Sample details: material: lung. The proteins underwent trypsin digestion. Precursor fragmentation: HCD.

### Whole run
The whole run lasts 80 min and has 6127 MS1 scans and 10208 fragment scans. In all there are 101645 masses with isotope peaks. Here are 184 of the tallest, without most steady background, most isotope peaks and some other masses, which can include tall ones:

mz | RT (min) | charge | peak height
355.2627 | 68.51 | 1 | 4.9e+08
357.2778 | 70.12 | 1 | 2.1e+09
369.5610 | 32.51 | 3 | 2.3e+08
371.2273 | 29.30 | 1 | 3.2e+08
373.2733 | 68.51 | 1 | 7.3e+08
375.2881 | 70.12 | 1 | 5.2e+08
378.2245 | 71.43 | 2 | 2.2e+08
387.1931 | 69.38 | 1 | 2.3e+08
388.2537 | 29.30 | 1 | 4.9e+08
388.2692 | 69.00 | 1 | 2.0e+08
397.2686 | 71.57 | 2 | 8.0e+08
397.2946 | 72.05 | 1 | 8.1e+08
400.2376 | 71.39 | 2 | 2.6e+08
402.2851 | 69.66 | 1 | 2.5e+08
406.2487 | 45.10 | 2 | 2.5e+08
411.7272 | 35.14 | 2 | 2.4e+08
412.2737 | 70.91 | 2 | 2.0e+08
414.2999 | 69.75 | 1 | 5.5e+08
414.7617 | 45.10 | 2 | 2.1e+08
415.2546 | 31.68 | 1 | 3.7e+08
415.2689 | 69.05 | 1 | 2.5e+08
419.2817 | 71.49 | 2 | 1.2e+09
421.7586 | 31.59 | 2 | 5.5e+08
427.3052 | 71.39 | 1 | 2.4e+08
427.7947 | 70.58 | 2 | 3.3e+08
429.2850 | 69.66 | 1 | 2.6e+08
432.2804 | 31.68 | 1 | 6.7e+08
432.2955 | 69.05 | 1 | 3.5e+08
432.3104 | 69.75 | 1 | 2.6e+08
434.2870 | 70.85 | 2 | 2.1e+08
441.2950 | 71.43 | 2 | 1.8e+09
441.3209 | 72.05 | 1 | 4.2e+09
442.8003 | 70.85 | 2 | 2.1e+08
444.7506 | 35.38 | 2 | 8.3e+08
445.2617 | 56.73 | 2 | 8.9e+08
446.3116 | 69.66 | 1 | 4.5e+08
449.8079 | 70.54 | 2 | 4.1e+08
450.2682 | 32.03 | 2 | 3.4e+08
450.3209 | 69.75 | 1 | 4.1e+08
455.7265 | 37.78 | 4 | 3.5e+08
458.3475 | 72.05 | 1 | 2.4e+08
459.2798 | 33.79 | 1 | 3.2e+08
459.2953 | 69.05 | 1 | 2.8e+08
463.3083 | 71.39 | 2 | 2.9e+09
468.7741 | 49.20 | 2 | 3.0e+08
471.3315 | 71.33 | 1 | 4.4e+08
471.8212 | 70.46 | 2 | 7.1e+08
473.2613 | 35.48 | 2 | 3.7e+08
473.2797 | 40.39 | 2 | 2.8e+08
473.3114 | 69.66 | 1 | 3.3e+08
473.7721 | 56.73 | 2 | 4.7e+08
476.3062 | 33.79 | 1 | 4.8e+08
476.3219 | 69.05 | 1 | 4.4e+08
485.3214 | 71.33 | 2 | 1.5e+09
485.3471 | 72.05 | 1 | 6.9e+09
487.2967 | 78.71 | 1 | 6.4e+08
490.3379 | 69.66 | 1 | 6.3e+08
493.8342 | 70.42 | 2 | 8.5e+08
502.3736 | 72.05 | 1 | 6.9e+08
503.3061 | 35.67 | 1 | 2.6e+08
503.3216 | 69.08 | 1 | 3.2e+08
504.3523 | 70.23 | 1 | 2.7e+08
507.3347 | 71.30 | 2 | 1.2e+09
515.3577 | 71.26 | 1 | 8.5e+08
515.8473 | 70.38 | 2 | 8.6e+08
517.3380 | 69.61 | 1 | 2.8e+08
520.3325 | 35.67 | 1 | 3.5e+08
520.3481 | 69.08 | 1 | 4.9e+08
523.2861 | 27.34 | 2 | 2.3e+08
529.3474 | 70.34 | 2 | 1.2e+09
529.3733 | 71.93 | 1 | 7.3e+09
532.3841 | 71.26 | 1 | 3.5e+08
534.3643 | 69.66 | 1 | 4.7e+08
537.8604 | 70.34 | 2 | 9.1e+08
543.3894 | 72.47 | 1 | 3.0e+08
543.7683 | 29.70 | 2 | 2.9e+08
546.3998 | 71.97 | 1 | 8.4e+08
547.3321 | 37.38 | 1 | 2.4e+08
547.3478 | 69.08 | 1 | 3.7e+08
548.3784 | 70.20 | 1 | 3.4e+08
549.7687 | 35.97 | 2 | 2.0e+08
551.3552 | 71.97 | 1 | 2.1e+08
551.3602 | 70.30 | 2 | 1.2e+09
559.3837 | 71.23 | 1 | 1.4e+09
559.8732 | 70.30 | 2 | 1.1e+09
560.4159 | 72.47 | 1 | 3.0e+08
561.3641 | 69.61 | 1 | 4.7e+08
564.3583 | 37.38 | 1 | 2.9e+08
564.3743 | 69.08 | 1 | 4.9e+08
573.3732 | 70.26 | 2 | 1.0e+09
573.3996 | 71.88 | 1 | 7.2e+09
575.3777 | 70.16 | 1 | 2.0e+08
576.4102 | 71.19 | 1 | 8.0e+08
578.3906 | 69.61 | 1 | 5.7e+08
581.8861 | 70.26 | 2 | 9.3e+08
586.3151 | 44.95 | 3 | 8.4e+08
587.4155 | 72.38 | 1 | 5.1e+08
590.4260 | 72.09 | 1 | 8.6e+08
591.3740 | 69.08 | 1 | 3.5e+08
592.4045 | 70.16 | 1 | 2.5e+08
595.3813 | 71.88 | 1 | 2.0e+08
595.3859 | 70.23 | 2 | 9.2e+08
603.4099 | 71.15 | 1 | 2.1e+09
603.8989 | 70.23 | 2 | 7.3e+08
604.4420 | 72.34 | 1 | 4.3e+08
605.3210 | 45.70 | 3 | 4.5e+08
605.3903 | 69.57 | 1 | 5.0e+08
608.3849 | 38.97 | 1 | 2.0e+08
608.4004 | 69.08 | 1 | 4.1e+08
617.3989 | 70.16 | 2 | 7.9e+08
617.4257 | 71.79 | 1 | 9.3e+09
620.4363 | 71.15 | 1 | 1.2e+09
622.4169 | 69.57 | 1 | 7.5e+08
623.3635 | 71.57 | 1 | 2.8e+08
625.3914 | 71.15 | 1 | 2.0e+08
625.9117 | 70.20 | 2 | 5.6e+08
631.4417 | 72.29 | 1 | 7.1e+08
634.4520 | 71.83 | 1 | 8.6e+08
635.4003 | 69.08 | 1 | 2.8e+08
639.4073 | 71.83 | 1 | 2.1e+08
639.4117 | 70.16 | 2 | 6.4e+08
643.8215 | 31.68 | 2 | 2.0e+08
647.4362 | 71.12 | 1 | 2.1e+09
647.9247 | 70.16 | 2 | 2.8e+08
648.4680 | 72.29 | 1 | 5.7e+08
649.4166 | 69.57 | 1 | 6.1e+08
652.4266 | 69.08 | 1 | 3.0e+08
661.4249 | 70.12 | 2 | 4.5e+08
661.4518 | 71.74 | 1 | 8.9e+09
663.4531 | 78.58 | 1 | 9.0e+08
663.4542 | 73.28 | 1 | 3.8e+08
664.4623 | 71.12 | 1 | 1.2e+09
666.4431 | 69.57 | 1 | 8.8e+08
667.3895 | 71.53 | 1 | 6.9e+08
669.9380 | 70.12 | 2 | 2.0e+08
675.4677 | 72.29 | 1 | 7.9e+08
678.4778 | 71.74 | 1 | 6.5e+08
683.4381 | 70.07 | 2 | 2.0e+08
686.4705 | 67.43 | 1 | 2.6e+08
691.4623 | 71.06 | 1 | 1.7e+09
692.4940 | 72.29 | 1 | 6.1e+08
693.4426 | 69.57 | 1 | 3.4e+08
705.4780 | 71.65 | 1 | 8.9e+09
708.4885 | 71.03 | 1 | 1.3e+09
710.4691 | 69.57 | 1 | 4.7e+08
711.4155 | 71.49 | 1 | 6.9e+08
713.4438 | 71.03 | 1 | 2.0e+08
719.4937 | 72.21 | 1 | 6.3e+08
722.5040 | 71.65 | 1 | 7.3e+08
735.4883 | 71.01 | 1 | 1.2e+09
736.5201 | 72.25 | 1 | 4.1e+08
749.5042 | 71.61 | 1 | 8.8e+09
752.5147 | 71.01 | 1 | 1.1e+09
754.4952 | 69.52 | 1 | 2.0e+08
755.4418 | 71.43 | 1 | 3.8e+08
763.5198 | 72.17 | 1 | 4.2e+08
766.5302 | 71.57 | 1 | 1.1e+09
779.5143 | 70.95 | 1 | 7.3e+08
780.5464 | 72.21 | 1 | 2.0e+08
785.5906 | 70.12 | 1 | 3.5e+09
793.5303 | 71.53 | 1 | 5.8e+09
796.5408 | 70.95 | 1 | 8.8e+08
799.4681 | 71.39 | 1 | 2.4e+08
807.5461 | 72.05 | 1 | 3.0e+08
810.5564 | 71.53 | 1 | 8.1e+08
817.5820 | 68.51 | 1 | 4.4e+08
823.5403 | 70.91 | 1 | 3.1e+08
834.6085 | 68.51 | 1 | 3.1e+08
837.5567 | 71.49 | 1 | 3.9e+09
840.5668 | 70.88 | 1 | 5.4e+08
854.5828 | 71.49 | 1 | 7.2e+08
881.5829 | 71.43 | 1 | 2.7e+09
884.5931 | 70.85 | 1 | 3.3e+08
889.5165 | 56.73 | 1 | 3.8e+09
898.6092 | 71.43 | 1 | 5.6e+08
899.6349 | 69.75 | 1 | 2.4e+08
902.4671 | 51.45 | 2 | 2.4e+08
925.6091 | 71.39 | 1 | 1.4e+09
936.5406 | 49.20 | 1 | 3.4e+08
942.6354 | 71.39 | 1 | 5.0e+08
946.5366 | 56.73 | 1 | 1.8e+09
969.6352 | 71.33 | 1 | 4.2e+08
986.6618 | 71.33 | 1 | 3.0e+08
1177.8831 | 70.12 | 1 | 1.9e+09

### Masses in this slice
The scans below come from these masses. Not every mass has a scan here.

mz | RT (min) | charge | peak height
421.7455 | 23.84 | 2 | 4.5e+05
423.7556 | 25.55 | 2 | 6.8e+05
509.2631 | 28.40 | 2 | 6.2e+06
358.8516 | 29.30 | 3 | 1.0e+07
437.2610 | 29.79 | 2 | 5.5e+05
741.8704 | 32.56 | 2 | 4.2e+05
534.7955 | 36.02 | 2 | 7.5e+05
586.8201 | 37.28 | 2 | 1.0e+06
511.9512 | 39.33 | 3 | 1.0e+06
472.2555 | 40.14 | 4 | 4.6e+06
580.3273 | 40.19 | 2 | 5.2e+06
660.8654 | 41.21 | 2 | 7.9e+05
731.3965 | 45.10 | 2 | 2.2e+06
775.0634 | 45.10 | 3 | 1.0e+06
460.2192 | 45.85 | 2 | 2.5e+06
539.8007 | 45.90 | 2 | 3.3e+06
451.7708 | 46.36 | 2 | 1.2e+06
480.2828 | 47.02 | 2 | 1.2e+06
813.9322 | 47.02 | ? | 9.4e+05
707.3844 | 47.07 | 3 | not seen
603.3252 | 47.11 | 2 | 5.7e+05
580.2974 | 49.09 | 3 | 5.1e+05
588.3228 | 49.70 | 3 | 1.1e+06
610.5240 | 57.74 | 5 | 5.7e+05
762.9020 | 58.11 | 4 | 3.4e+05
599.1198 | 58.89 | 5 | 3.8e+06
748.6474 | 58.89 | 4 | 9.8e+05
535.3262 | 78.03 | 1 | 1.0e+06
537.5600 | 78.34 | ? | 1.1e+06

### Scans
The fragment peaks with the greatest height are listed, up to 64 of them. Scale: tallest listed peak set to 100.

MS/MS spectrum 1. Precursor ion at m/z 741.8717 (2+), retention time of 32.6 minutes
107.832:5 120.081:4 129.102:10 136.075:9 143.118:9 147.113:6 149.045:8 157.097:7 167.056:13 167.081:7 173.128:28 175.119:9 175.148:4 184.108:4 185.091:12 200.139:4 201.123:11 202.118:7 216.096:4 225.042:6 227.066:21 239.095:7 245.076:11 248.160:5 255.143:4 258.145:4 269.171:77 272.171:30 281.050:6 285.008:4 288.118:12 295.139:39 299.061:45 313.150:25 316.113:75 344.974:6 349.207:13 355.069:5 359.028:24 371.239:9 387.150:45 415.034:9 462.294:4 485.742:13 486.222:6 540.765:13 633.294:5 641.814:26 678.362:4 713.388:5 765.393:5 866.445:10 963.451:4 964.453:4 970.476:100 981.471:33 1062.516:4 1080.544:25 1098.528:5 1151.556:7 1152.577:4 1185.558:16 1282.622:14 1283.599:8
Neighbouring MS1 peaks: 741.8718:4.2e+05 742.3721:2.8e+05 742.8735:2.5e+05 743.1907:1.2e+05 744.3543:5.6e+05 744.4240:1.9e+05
Peptide: SLPSQPC(+57.02)NEVVPR 99%
Marked peaks: 175.119 is y1 | 272.171 is y2 | 371.239 is y3 | 713.388 is y6 | 970.476 is y8 | 485.742 is y8(2+) | 1098.528 is y9 | 1185.558 is y10 | 1282.622 is y11 | 641.814 is y11(2+) | 201.123 is b2 | 255.143 is y2-NH3 | 540.765 is y9-H2O(2+) | 633.294 is y11-NH3(2+) | 173.128 is a2 | 295.139 is int(PSQ-H2O) | 313.150 is int(PSQ)

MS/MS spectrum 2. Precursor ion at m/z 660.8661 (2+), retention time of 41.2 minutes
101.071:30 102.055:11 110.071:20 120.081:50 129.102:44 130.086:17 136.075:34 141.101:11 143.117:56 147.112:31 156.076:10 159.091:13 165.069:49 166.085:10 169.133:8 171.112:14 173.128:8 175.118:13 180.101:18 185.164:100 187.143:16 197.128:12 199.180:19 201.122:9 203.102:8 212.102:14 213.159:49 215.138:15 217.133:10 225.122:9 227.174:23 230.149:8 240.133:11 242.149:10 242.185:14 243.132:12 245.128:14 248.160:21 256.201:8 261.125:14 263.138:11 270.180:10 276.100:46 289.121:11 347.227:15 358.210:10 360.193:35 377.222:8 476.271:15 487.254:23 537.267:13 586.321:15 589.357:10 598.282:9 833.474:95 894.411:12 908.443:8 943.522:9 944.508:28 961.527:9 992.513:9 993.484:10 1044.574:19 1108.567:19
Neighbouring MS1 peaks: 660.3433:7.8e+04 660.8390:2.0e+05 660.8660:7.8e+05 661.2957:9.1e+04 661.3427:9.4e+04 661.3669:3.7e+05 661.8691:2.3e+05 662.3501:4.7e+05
Peptide: VIM(+15.99)QPFLEVTK 99%
Marked peaks: 147.112 is y1 | 248.160 is y2 | 347.227 is y3 | 476.271 is y4 | 589.357 is y5 | 833.474 is y7 | 961.527 is y8 | 1108.567 is y9 | 213.159 is b2 | 360.193 is b3 | 129.102 is y1-H2O | 130.086 is y1-NH3 | 230.149 is y2-H2O | 943.522 is y8-H2O | 944.508 is y8-NH3 | 1044.574 is y9-CH4SO | 185.164 is a2 | 358.210 is int(PFL) | 487.254 is int(PFLE) | 586.321 is int(PFLEV) | 101.071 is imm. Q | 102.055 is imm. E | 120.081 is imm. F

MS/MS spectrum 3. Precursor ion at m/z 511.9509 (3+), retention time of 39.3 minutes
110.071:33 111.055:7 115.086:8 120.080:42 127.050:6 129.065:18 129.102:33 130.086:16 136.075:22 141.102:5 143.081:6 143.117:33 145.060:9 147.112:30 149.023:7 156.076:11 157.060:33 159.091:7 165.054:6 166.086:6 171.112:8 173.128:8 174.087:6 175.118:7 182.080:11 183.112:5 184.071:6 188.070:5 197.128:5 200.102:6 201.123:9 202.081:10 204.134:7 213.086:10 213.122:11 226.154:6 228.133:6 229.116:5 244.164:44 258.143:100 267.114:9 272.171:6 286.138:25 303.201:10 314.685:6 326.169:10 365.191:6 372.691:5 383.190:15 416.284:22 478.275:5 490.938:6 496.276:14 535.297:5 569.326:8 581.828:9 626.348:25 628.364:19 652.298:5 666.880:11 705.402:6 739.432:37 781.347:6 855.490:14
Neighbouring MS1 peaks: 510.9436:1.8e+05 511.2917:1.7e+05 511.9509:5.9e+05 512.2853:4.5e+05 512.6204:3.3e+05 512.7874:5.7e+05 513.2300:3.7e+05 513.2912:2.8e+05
Peptide: (+57.02)-GSGLGLHGAVPDIGVK 35%; or GSGLGLH(+57.02)GAVPDIGVK 35%; or something unlisted 30%
The site of the modification is ambiguous.
Marked peaks (best match): 147.112 is y1 | 303.201 is y3 | 416.284 is y4 | 628.364 is y6 | 314.685 is y6(2+) | 855.490 is y9 | 581.828 is y12(2+) | 666.880 is y14(2+) | 202.081 is b2 | 129.102 is y1-H2O | 130.086 is y1-NH3 | 184.071 is b2-H2O | 174.087 is a2 | 228.133 is int(GLG) | 258.143 is int(SGL) | 286.138 is int(DIG) | 326.169 is int(PDI) | 365.191 is int(GLHG) | 383.190 is int(AVPD) | 110.071 is imm. H

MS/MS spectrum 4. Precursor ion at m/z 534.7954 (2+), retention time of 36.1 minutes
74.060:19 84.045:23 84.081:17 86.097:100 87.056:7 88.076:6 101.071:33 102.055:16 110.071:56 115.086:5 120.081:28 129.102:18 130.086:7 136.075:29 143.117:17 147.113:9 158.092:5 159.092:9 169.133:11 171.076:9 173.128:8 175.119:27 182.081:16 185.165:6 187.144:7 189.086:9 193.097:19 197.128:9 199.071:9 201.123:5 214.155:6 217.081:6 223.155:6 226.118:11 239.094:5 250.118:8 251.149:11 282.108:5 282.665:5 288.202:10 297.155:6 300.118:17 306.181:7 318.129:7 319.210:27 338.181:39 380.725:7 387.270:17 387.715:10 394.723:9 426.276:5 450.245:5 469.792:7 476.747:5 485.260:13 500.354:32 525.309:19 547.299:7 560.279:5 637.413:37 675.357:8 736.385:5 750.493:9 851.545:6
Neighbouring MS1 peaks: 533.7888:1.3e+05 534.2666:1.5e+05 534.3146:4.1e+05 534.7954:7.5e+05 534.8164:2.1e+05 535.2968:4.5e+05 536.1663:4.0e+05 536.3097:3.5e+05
Peptide: VPQAIHQLY 60%; or something unlisted 40%
Marked peaks: 182.081 is y1 | 560.279 is y4 | 485.260 is y8(2+) | 197.128 is b2 | 387.715 is b7(2+) | 476.747 is y8-NH3(2+) | 169.133 is a2 | 297.155 is int(PQA) | 450.245 is int(QAIH) | 547.299 is int(PQAIH) | 675.357 is int(PQAIHQ) | 84.045 is imm. Q-NH3 | 86.097 is imm. L/I | 101.071 is imm. Q | 110.071 is imm. H | 136.075 is imm. Y

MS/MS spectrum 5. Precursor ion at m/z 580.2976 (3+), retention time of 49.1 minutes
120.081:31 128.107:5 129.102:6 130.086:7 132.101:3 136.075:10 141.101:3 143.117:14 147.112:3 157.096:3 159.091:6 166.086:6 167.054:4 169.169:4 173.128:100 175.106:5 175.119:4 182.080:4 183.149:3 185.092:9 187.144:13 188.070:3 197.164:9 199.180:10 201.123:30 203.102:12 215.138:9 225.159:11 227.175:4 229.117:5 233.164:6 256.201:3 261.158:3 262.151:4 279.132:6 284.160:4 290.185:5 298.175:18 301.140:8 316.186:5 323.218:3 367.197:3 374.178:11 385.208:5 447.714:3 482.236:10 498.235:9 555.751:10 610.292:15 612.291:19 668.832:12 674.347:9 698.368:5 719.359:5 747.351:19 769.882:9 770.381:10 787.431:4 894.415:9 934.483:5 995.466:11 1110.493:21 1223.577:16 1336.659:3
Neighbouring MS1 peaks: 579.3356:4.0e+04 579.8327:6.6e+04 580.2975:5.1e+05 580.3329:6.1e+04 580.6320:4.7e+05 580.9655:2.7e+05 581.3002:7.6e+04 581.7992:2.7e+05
Peptide: no confident match

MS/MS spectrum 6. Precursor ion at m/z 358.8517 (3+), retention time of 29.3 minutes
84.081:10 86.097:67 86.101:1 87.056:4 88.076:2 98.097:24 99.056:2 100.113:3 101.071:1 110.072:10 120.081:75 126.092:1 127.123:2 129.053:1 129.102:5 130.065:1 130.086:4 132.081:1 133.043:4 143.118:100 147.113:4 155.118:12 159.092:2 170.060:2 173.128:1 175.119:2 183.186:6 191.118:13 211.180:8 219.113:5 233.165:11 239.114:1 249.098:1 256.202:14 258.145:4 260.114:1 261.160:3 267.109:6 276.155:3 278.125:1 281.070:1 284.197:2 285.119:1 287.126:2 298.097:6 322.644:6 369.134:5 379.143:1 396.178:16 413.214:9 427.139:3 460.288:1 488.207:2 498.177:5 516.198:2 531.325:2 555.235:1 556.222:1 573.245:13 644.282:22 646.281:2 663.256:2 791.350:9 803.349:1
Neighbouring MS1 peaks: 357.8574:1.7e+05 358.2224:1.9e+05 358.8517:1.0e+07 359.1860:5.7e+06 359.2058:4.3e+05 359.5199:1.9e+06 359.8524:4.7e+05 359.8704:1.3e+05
Peptide: (+57.02)-LIFAC(+57.02)HEK 70%; or something unlisted 30%
Marked peaks: 147.113 is y1 | 276.155 is y2 | 413.214 is y3 | 573.245 is y4 | 287.126 is y4(2+) | 644.282 is y5 | 322.644 is y5(2+) | 791.350 is y6 | 396.178 is y6(2+) | 284.197 is b2 | 129.102 is y1-H2O | 130.086 is y1-NH3 | 258.145 is y2-H2O | 555.235 is y4-H2O | 556.222 is y4-NH3 | 143.118 is a1 | 256.202 is a2 | 191.118 is int(FA-CO) | 219.113 is int(FA) | 233.165 is int(IF-CO) | 239.114 is int(HE-CO) | 249.098 is int(HE-H2O) | 261.160 is int(IF) | 267.109 is int(HE) | 298.097 is int(C(+57.02)H) | 369.134 is int(AC(+57.02)H) | 379.143 is int(FAC(+57.02)) | 427.139 is int(C(+57.02)HE) | 498.177 is int(AC(+57.02)HE) | 84.081 is imm. K-NH3 | 86.097 is imm. L/I | 110.072 is imm. H | 120.081 is imm. F | 133.043 is imm. C(cam)

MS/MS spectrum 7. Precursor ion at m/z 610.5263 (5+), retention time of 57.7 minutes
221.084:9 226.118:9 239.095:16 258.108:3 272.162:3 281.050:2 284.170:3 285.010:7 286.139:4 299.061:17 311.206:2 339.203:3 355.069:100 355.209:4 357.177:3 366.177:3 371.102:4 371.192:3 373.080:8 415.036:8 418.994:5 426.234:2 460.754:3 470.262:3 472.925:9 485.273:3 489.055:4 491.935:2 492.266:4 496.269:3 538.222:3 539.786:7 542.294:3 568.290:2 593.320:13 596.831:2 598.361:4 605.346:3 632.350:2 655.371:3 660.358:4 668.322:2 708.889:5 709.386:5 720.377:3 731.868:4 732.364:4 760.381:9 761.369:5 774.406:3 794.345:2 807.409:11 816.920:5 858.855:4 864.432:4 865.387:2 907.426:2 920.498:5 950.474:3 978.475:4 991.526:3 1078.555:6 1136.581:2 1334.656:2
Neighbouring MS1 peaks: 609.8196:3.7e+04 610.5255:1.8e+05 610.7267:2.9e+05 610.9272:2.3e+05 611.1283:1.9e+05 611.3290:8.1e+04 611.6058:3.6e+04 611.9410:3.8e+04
Peptide: (+57.02)-KVADALANAAGHLDDLPGALSALSDLHAHK 70%; or something unlisted 30%
Marked peaks: 284.170 is y2 | 355.209 is y3 | 492.266 is y4 | 605.346 is y5 | 720.377 is y6 | 807.409 is y7 | 920.498 is y8 | 460.754 is y8(2+) | 991.526 is y9 | 496.269 is y9(2+) | 1078.555 is y10 | 539.786 is y10(2+) | 660.358 is y13(2+) | 708.889 is y14(2+) | 472.925 is y14(3+) | 542.294 is b5 | 655.371 is b6 | 760.381 is b15(2+) | 816.920 is b16(2+) | 339.203 is b3-NH3 | 709.386 is b7-NH3 | 226.118 is int(PGA) | 258.108 is int(ADA) | 272.162 is int(ALS) | 286.139 is int(VAD) | 357.177 is int(VADA) | 366.177 is int(HLD) | 371.192 is int(ADAL) | 426.234 is int(PGALS)

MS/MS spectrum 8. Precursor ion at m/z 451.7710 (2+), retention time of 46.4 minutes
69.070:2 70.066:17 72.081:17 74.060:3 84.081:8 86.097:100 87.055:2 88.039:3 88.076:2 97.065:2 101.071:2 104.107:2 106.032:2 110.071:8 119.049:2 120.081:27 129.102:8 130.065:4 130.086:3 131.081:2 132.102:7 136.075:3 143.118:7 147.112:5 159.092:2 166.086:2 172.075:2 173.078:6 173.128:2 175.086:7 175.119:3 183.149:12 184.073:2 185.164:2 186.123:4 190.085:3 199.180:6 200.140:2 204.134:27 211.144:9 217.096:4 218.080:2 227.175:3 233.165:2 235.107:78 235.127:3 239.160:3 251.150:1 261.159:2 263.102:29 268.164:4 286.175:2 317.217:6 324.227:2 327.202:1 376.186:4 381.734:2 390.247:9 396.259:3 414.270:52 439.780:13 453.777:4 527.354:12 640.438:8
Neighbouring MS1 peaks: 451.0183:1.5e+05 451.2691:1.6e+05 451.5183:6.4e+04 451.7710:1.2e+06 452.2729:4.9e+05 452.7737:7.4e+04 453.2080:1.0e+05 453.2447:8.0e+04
Peptide: DFLIPIGK 98%
Marked peaks: 147.112 is y1 | 204.134 is y2 | 317.217 is y3 | 414.270 is y4 | 527.354 is y5 | 640.438 is y6 | 263.102 is b2 | 376.186 is b3 | 129.102 is y1-H2O | 130.086 is y1-NH3 | 186.123 is y2-H2O | 396.259 is y4-H2O | 88.039 is a1 | 235.107 is a2 | 183.149 is int(IP-CO) | 199.180 is int(LI-CO) | 211.144 is int(IP) | 227.175 is int(LI) | 233.165 is int(FL-CO) | 261.159 is int(FL) | 268.164 is int(PIG) | 324.227 is int(LIP) | 70.066 is imm. P | 84.081 is imm. K-NH3 | 86.097 is imm. L/I | 120.081 is imm. F

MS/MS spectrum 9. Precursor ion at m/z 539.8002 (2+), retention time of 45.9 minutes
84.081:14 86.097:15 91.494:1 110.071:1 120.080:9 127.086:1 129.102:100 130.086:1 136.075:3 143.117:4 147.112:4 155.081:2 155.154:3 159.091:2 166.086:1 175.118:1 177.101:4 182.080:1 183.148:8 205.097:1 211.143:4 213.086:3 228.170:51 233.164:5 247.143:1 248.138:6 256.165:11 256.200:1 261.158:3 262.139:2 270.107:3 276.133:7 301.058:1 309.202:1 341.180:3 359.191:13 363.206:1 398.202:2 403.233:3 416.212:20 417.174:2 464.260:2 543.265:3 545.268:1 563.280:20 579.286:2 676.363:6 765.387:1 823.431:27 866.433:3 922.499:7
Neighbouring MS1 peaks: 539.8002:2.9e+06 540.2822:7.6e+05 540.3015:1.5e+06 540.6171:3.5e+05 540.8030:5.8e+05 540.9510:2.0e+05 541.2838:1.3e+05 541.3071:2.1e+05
Peptide: (+57.02)-VVFIFGPDK 90%
Marked peaks: 147.112 is y1 | 262.139 is y2 | 359.191 is y3 | 416.212 is y4 | 563.280 is y5 | 676.363 is y6 | 823.431 is y7 | 922.499 is y8 | 256.165 is b2 | 403.233 is b3 | 130.086 is y1-NH3 | 341.180 is y3-H2O | 398.202 is y4-H2O | 545.268 is y5-H2O | 129.102 is a1 | 228.170 is a2 | 127.086 is int(GP-CO) | 155.081 is int(GP) | 177.101 is int(FG-CO) | 205.097 is int(FG) | 213.086 is int(PD) | 233.164 is int(FI-CO) | 247.143 is int(VF) | 261.158 is int(FI) | 270.107 is int(GPD) | 417.174 is int(FGPD) | 84.081 is imm. K-NH3 | 86.097 is imm. L/I | 120.080 is imm. F

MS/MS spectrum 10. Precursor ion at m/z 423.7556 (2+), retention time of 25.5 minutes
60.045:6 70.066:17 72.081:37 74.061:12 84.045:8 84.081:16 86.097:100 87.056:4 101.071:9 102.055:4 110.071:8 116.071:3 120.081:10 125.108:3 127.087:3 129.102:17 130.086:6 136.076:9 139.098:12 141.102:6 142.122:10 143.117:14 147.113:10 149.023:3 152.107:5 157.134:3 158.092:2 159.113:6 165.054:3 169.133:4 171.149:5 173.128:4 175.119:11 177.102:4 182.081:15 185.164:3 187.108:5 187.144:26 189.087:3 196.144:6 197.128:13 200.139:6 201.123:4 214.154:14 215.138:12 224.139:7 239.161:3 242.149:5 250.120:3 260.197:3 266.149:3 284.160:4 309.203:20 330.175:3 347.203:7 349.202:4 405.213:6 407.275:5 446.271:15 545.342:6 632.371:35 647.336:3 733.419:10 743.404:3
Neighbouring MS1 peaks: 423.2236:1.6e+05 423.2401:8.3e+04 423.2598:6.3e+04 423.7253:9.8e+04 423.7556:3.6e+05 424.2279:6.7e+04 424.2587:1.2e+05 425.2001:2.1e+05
Peptide: LTSVVTAR 99%
Marked peaks: 175.119 is y1 | 347.203 is y3 | 446.271 is y4 | 545.342 is y5 | 632.371 is y6 | 733.419 is y7 | 215.138 is b2 | 158.092 is y1-NH3 | 330.175 is y3-NH3 | 197.128 is b2-H2O | 284.160 is b3-H2O | 187.144 is a2 | 159.113 is int(SV-CO) | 173.128 is int(VT-CO) | 187.108 is int(SV) | 189.087 is int(TS) | 201.123 is int(VT) | 60.045 is imm. S | 72.081 is imm. V | 74.061 is imm. T | 86.097 is imm. L/I

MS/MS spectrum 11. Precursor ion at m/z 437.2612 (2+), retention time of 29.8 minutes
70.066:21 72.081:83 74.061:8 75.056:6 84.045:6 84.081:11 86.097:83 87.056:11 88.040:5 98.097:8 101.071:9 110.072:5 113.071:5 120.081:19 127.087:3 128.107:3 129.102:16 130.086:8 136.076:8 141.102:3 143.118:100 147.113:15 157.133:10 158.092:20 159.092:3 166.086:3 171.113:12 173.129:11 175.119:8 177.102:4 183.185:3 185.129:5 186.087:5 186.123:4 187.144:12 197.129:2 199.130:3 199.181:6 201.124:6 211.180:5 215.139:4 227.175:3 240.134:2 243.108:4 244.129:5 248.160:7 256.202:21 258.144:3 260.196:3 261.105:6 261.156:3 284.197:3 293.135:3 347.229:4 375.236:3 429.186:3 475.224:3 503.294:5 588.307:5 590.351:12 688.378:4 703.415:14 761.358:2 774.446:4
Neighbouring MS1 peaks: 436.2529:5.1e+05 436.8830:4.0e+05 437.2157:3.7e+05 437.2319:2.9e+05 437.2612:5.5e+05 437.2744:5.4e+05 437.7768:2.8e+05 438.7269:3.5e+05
Peptide: VASLQLSR 70%; or something unlisted 30%
Marked peaks: 175.119 is y1 | 375.236 is y3 | 503.294 is y4 | 703.415 is y6 | 774.446 is y7 | 171.113 is b2 | 258.144 is b3 | 158.092 is y1-NH3 | 240.134 is b3-H2O | 143.118 is a2 | 173.129 is int(SL-CO) | 201.124 is int(SL) | 72.081 is imm. V | 84.045 is imm. Q-NH3 | 86.097 is imm. L/I | 101.071 is imm. Q

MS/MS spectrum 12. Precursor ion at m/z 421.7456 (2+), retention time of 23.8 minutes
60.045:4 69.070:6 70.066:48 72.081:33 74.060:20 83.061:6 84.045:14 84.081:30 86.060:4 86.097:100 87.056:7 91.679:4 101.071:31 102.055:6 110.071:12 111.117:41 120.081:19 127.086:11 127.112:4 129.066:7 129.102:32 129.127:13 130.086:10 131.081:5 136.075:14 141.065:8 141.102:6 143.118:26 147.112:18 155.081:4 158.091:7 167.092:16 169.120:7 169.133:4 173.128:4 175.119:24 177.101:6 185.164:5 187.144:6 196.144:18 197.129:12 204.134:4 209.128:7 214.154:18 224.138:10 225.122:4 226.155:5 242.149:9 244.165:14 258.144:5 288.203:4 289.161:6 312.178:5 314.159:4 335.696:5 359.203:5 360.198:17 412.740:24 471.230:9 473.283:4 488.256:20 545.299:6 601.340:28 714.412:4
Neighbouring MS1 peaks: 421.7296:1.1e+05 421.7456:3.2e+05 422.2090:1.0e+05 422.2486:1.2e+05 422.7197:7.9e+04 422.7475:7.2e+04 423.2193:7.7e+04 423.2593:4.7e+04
Peptide: QLLQANR 99%
Marked peaks: 175.119 is y1 | 289.161 is y2 | 360.198 is y3 | 488.256 is y4 | 601.340 is y5 | 242.149 is b2 | 158.091 is y1-NH3 | 471.230 is y4-NH3 | 224.138 is b2-H2O | 225.122 is b2-NH3 | 101.071 is a1 | 214.154 is a2 | 412.740 is precursor-H2O(2+) | 84.045 is imm. Q-NH3 | 86.097 is imm. L/I | 87.056 is imm. N

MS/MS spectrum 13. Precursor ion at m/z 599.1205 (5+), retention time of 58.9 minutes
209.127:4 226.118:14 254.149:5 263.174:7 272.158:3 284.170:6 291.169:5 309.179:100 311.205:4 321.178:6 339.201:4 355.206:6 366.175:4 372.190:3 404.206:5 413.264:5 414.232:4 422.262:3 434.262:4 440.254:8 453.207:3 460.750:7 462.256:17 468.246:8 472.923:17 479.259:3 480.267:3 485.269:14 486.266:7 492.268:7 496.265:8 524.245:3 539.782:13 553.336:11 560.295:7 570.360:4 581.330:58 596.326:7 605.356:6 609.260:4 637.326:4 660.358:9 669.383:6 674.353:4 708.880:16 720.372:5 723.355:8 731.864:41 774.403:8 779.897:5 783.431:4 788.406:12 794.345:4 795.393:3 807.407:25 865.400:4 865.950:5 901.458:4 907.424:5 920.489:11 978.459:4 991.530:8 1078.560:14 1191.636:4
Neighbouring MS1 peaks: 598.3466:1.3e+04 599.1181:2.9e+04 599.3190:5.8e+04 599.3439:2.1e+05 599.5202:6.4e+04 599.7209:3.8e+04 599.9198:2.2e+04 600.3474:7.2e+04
Peptide: KVADALANAAGHLDDLPGALSALSDLHAHK 99%
Marked peaks: 284.170 is y2 | 355.206 is y3 | 492.268 is y4 | 720.372 is y6 | 807.407 is y7 | 404.206 is y7(2+) | 920.489 is y8 | 460.750 is y8(2+) | 991.530 is y9 | 496.265 is y9(2+) | 1078.560 is y10 | 539.782 is y10(2+) | 1191.636 is y11 | 596.326 is y11(2+) | 660.358 is y13(2+) | 708.880 is y14(2+) | 472.923 is y14(3+) | 414.232 is b4 | 485.269 is b5 | 669.383 is b7 | 783.431 is b8 | 560.295 is b12(2+) | 674.353 is b14(2+) | 731.864 is b15(2+) | 788.406 is b16(2+) | 468.246 is b5-NH3 | 581.330 is b6-NH3 | 291.169 is b6-NH3(2+) | 723.355 is b15-NH3(2+) | 779.897 is b16-NH3(2+) | 226.118 is int(PGA) | 254.149 is int(ALS-H2O) | 272.158 is int(ALS) | 339.201 is int(LPGA) | 366.175 is int(HLD) | 453.207 is int(SDLH)

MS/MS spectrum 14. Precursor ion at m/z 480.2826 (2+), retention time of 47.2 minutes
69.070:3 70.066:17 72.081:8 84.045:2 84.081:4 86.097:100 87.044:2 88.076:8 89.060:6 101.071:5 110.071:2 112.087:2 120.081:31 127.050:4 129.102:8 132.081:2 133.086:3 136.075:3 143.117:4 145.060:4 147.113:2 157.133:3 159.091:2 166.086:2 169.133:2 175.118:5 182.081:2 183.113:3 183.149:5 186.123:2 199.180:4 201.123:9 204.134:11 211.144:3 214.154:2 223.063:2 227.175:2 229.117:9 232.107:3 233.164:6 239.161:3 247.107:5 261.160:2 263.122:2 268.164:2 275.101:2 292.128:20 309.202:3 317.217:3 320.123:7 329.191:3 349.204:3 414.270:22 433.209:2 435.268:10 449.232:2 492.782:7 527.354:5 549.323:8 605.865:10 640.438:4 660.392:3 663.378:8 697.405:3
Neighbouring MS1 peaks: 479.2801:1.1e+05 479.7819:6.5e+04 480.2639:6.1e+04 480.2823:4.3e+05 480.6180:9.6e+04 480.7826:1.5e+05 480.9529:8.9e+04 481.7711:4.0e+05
Relative to scan 8, this peptide measures about 57.02 Da heavier. Shared peaks include that scan's y1, y2, y3, y4, y5 and y6. Moved by the same mass: scan 8's b2 to 320.123, b3 to 433.209.
Peptide: (+57.02)-DFLIPIGK 70%; or something unlisted 30%
Marked peaks: 147.113 is y1 | 204.134 is y2 | 317.217 is y3 | 414.270 is y4 | 527.354 is y5 | 640.438 is y6 | 320.123 is b2 | 433.209 is b3 | 129.102 is y1-H2O | 186.123 is y2-H2O | 145.060 is a1 | 292.128 is a2 | 183.149 is int(IP-CO) | 199.180 is int(LI-CO) | 211.144 is int(IP) | 227.175 is int(LI) | 233.164 is int(FL-CO) | 261.160 is int(FL) | 268.164 is int(PIG) | 70.066 is imm. P | 84.081 is imm. K-NH3 | 86.097 is imm. L/I | 120.081 is imm. F

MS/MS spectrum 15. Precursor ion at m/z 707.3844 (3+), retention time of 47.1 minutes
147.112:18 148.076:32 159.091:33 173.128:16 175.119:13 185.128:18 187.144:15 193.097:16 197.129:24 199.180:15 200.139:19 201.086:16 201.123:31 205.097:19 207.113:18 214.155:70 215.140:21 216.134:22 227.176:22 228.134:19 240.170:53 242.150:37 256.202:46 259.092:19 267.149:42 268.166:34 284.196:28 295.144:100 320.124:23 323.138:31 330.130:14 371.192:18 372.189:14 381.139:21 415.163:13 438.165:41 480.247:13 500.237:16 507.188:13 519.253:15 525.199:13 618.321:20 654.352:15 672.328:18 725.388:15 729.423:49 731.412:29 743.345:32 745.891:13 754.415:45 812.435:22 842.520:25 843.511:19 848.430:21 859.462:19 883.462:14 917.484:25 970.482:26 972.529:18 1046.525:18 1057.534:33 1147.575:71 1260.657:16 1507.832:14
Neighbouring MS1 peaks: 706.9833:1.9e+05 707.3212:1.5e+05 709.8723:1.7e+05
Peptide: (+57.02)-LAEELPSLTHLNLSGNNLK 35%; or something unlisted 65%
Marked peaks: 147.112 is y1 | 859.462 is y8 | 1507.832 is y14 | 754.415 is y14(2+) | 242.150 is b2 | 371.192 is b3 | 500.237 is b4 | 214.155 is a2

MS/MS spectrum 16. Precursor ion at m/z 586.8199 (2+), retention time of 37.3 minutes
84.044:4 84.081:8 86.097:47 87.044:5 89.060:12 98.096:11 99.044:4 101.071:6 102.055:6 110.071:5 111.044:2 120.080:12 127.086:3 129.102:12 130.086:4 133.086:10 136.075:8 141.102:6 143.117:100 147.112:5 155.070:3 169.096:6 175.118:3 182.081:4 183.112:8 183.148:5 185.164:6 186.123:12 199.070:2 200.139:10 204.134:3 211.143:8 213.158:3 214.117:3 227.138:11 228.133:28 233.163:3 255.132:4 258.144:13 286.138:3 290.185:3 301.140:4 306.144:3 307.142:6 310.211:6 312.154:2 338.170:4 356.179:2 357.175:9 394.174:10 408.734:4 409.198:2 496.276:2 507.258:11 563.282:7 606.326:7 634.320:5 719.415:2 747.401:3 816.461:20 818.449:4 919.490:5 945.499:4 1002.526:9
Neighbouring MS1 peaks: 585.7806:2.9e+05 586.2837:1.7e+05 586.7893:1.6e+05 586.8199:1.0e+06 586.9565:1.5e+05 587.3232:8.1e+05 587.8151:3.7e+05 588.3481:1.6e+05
Peptide: (+57.02)-IGEPLVLSC(+57.02)K 85%; or something unlisted 15%
Marked peaks: 147.112 is y1 | 307.142 is y2 | 394.174 is y3 | 507.258 is y4 | 606.326 is y5 | 719.415 is y6 | 816.461 is y7 | 408.734 is y7(2+) | 945.499 is y8 | 1002.526 is y9 | 228.133 is b2 | 357.175 is b3 | 129.102 is y1-H2O | 130.086 is y1-NH3 | 143.117 is a1 | 200.139 is a2 | 183.148 is int(PL-CO) | 185.164 is int(LV-CO) | 211.143 is int(PL) | 213.158 is int(LV) | 310.211 is int(PLV) | 84.044 is imm. E-H2O | 84.081 is imm. K-NH3 | 86.097 is imm. L/I | 102.055 is imm. E

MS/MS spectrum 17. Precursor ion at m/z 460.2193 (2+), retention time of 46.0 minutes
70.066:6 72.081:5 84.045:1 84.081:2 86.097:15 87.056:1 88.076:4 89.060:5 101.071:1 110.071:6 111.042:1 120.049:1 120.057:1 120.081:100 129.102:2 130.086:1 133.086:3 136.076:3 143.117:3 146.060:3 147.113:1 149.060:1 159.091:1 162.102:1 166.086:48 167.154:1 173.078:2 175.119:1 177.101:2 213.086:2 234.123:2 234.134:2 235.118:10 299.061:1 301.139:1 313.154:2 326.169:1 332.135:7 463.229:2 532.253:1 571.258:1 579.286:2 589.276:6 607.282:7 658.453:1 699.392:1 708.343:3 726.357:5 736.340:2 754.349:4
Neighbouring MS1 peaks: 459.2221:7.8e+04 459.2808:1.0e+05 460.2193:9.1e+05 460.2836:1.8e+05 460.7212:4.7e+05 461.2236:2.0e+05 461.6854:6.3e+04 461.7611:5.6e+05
Peptide: HPDLSGFF 90%
Marked peaks: 166.086 is y1 | 313.154 is y2 | 235.118 is b2 | 463.229 is b4 | 607.282 is b6 | 754.349 is b7 | 332.135 is b3-H2O | 532.253 is b5-H2O | 589.276 is b6-H2O | 736.340 is b7-H2O | 579.286 is a6 | 726.357 is a7 | 213.086 is int(PD) | 326.169 is int(PDL) | 70.066 is imm. P | 86.097 is imm. L/I | 110.071 is imm. H | 120.081 is imm. F

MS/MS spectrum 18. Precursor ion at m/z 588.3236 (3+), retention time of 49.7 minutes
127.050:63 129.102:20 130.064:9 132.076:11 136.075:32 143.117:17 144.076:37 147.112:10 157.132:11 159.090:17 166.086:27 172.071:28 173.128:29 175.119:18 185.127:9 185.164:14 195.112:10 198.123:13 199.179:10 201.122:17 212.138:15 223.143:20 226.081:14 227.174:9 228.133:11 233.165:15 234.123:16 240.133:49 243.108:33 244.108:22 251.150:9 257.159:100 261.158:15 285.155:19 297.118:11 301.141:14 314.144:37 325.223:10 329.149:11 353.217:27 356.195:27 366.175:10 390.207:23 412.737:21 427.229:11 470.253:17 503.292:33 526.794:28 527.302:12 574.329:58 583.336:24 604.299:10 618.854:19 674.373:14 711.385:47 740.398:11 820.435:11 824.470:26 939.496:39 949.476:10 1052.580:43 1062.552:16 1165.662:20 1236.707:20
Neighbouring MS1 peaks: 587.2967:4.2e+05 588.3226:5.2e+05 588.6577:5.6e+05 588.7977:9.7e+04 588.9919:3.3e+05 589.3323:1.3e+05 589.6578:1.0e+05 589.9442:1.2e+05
Peptide: (+57.02)-NLNQALLDLHALGSAR 85%; or something unlisted 15%
Marked peaks: 175.119 is y1 | 390.207 is y4 | 503.292 is y5 | 574.329 is y6 | 356.195 is y7(2+) | 412.737 is y8(2+) | 470.253 is y9(2+) | 526.794 is y10(2+) | 1165.662 is y11 | 583.336 is y11(2+) | 1236.707 is y12 | 618.854 is y12(2+) | 172.071 is b1 | 285.155 is b2 | 711.385 is b6 | 824.470 is b7 | 939.496 is b8 | 1052.580 is b9 | 674.373 is y13-NH3(2+) | 144.076 is a1 | 257.159 is a2 | 157.132 is int(AL-CO) | 185.127 is int(AL) | 199.179 is int(LL-CO) | 227.174 is int(LL) | 228.133 is int(LN) | 243.108 is int(NQ) | 251.150 is int(LH) | 314.144 is int(NQA) | 366.175 is int(DLH) | 427.229 is int(LNQA)

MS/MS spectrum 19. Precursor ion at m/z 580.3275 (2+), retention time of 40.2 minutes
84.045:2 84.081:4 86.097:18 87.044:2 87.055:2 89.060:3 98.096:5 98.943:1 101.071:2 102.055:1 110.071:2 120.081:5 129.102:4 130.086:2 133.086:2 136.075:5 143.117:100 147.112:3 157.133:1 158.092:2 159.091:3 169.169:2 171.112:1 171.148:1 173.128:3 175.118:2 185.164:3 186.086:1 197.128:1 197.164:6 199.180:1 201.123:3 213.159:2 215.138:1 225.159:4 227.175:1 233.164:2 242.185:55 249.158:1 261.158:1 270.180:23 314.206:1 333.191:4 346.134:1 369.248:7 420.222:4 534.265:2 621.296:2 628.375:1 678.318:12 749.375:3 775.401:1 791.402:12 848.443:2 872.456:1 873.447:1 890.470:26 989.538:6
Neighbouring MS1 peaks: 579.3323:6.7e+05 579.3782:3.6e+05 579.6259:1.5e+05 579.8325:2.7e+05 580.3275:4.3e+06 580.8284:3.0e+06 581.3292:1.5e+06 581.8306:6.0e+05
Peptide: (+57.02)-IVVLGSNSWK 85%; or something unlisted 15%
Marked peaks: 147.112 is y1 | 333.191 is y2 | 420.222 is y3 | 534.265 is y4 | 621.296 is y5 | 678.318 is y6 | 791.402 is y7 | 890.470 is y8 | 989.538 is y9 | 171.112 is b1 | 270.180 is b2 | 369.248 is b3 | 129.102 is y1-H2O | 130.086 is y1-NH3 | 872.456 is y8-H2O | 873.447 is y8-NH3 | 143.117 is a1 | 242.185 is a2 | 185.164 is int(VL-CO) | 213.159 is int(VL) | 346.134 is int(GSNS) | 84.081 is imm. K-NH3 | 86.097 is imm. L/I | 87.055 is imm. N | 159.091 is imm. W

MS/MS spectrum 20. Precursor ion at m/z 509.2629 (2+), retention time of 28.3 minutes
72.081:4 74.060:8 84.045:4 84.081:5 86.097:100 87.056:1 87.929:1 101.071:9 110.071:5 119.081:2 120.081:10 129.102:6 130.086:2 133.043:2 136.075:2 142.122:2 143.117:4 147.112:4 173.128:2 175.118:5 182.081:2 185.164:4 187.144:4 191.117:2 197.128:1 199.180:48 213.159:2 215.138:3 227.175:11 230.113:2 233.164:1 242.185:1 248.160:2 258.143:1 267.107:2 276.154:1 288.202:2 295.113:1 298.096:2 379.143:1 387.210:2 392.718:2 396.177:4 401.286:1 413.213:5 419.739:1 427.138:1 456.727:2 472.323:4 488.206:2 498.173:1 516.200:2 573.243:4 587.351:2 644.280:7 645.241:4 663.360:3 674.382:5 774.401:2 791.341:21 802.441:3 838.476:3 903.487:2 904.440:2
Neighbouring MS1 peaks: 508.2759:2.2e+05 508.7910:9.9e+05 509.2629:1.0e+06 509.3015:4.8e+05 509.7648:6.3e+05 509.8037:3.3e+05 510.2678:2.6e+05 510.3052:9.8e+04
Peptide: LIFAC(+57.02)HEK 99%
Marked peaks: 147.112 is y1 | 276.154 is y2 | 413.213 is y3 | 573.243 is y4 | 644.280 is y5 | 791.341 is y6 | 396.177 is y6(2+) | 227.175 is b2 | 129.102 is y1-H2O | 130.086 is y1-NH3 | 258.143 is y2-H2O | 199.180 is a2 | 267.107 is int(HE) | 298.096 is int(C(+57.02)H) | 379.143 is int(FAC(+57.02)) | 427.138 is int(C(+57.02)HE) | 498.173 is int(AC(+57.02)HE) | 516.200 is int(FAC(+57.02)H) | 84.045 is imm. E-H2O | 84.081 is imm. K-NH3 | 86.097 is imm. L/I | 110.071 is imm. H | 120.081 is imm. F | 133.043 is imm. C(cam)

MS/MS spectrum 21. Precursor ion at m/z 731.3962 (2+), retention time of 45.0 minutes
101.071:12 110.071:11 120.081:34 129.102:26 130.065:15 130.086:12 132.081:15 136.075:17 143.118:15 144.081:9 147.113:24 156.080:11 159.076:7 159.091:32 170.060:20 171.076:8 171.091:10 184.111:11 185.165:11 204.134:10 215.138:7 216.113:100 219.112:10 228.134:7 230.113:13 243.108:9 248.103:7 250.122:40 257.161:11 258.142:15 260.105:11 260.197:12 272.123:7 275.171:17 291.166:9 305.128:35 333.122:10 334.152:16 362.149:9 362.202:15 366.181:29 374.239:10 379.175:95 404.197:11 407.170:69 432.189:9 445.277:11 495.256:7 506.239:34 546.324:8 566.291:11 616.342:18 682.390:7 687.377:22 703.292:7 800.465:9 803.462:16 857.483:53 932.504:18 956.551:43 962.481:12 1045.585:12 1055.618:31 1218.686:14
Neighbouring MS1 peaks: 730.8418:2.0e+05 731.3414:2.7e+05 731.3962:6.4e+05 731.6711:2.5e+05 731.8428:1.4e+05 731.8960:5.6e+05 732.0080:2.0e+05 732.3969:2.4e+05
Peptide: (+57.02)-WYVVGLAGNAVQK 90%
Marked peaks: 147.113 is y1 | 275.171 is y2 | 374.239 is y3 | 445.277 is y4 | 616.342 is y6 | 687.377 is y7 | 800.465 is y8 | 857.483 is y9 | 956.551 is y10 | 1055.618 is y11 | 1218.686 is y12 | 407.170 is b2 | 506.239 is b3 | 129.102 is y1-H2O | 130.086 is y1-NH3 | 257.161 is y2-H2O | 258.142 is y2-NH3 | 216.113 is a1 | 379.175 is a2 | 228.134 is int(VQ) | 243.108 is int(AGN) | 101.071 is imm. Q | 136.075 is imm. Y | 159.091 is imm. W

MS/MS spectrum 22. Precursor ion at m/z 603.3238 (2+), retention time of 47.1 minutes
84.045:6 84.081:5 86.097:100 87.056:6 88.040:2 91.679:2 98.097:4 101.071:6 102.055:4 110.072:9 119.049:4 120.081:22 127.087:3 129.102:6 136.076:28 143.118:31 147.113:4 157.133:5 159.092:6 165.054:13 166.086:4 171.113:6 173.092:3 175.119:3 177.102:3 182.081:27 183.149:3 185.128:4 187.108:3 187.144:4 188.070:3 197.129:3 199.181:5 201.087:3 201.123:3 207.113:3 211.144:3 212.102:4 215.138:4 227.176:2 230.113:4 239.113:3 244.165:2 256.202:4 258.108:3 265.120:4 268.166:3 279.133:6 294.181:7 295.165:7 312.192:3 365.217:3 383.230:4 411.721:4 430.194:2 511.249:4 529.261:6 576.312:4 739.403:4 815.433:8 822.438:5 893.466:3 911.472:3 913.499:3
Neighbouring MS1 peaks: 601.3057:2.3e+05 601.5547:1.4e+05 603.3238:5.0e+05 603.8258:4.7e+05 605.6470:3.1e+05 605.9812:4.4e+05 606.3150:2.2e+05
Peptide: VAEQTPLTALY 99%
Marked peaks: 182.081 is y1 | 295.165 is y2 | 171.113 is b2 | 529.261 is b5 | 739.403 is b7 | 511.249 is b5-H2O | 822.438 is b8-H2O | 893.466 is b9-H2O | 143.118 is a2 | 157.133 is int(AL-CO) | 173.092 is int(TA) | 183.149 is int(PL-CO) | 185.128 is int(AL) | 187.144 is int(LT-CO) | 197.129 is int(LT-H2O) | 201.087 is int(AE) | 211.144 is int(PL) | 212.102 is int(QT-H2O) | 215.138 is int(LT) | 230.113 is int(QT) | 258.108 is int(EQ) | 294.181 is int(TPL-H2O) | 312.192 is int(TPL) | 383.230 is int(PLTA) | 430.194 is int(AEQT) | 84.045 is imm. E-H2O | 86.097 is imm. L/I | 101.071 is imm. Q | 102.055 is imm. E | 136.076 is imm. Y

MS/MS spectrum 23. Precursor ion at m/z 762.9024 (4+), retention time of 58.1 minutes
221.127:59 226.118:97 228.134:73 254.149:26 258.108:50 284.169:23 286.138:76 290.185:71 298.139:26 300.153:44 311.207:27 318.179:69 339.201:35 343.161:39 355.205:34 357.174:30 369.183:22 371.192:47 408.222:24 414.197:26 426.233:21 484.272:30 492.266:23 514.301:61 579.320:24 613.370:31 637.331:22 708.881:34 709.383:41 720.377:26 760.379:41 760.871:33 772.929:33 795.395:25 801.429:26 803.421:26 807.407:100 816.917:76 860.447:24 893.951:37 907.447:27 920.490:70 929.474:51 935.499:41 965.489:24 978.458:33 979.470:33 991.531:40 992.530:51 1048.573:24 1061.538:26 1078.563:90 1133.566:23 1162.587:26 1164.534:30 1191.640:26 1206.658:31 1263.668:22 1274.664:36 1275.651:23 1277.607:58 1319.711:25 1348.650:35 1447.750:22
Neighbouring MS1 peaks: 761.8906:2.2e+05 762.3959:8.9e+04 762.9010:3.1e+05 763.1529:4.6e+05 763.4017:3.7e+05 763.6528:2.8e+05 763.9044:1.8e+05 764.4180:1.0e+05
Against scan 13, the neutral mass is about 57.01 Da heavier. The peaks in common include that scan's y4, y6, y7, y8, y9, y10, y11 and y14(2+). Shifted by that mass, divided by the ion's charge: scan 13's b15(2+) to 760.379, b16(2+) to 816.917.
Peptide: (+57.02)-KVADALANAAGHLDDLPGALSALSDLHAHK 70%; or something unlisted 30%
Marked peaks: 284.169 is y2 | 355.205 is y3 | 492.266 is y4 | 720.377 is y6 | 807.407 is y7 | 920.490 is y8 | 991.531 is y9 | 1078.563 is y10 | 1191.640 is y11 | 1319.711 is y13 | 708.881 is y14(2+) | 760.379 is b15(2+) | 816.917 is b16(2+) | 893.951 is b18(2+) | 929.474 is b19(2+) | 1061.538 is y10-NH3 | 339.201 is b3-NH3 | 709.383 is b7-NH3 | 965.489 is b10-NH3 | 226.118 is int(PGA) | 258.108 is int(ADA) | 286.138 is int(VAD) | 300.153 is int(DAL) | 357.174 is int(VADA) | 371.192 is int(ADAL) | 426.233 is int(PGALS)

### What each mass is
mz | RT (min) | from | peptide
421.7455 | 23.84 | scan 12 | QLLQANR
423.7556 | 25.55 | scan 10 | LTSVVTAR
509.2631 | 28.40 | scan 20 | LIFAC(+57.02)HEK
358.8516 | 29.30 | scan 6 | (+57.02)-LIFAC(+57.02)HEK (uncertain)
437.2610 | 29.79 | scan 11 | VASLQLSR (uncertain)
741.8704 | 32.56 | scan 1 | SLPSQPC(+57.02)NEVVPR
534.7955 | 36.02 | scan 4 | VPQAIHQLY (uncertain)
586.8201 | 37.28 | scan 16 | (+57.02)-IGEPLVLSC(+57.02)K
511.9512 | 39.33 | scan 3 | (+57.02)-GSGLGLHGAVPDIGVK (only a guess)
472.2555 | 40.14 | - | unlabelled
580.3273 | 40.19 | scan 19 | (+57.02)-IVVLGSNSWK
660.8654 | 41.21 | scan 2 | VIM(+15.99)QPFLEVTK
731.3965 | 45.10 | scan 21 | (+57.02)-WYVVGLAGNAVQK
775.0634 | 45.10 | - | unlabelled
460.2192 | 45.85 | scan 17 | HPDLSGFF
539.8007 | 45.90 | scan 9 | (+57.02)-VVFIFGPDK
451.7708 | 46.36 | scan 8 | DFLIPIGK
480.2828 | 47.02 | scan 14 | (+57.02)-DFLIPIGK (uncertain)
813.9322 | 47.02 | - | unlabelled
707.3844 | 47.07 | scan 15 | (+57.02)-LAEELPSLTHLNLSGNNLK (only a guess)
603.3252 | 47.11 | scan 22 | VAEQTPLTALY
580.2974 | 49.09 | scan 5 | unlabelled
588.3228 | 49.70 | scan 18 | (+57.02)-NLNQALLDLHALGSAR
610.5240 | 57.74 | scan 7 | (+57.02)-KVADALANAAGHLDDLPGALSALSDLHAHK (uncertain)
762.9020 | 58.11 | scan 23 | (+57.02)-KVADALANAAGHLDDLPGALSALSDLHAHK (uncertain)
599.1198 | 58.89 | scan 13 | KVADALANAAGHLDDLPGALSALSDLHAHK
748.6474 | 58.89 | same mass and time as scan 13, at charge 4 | KVADALANAAGHLDDLPGALSALSDLHAHK
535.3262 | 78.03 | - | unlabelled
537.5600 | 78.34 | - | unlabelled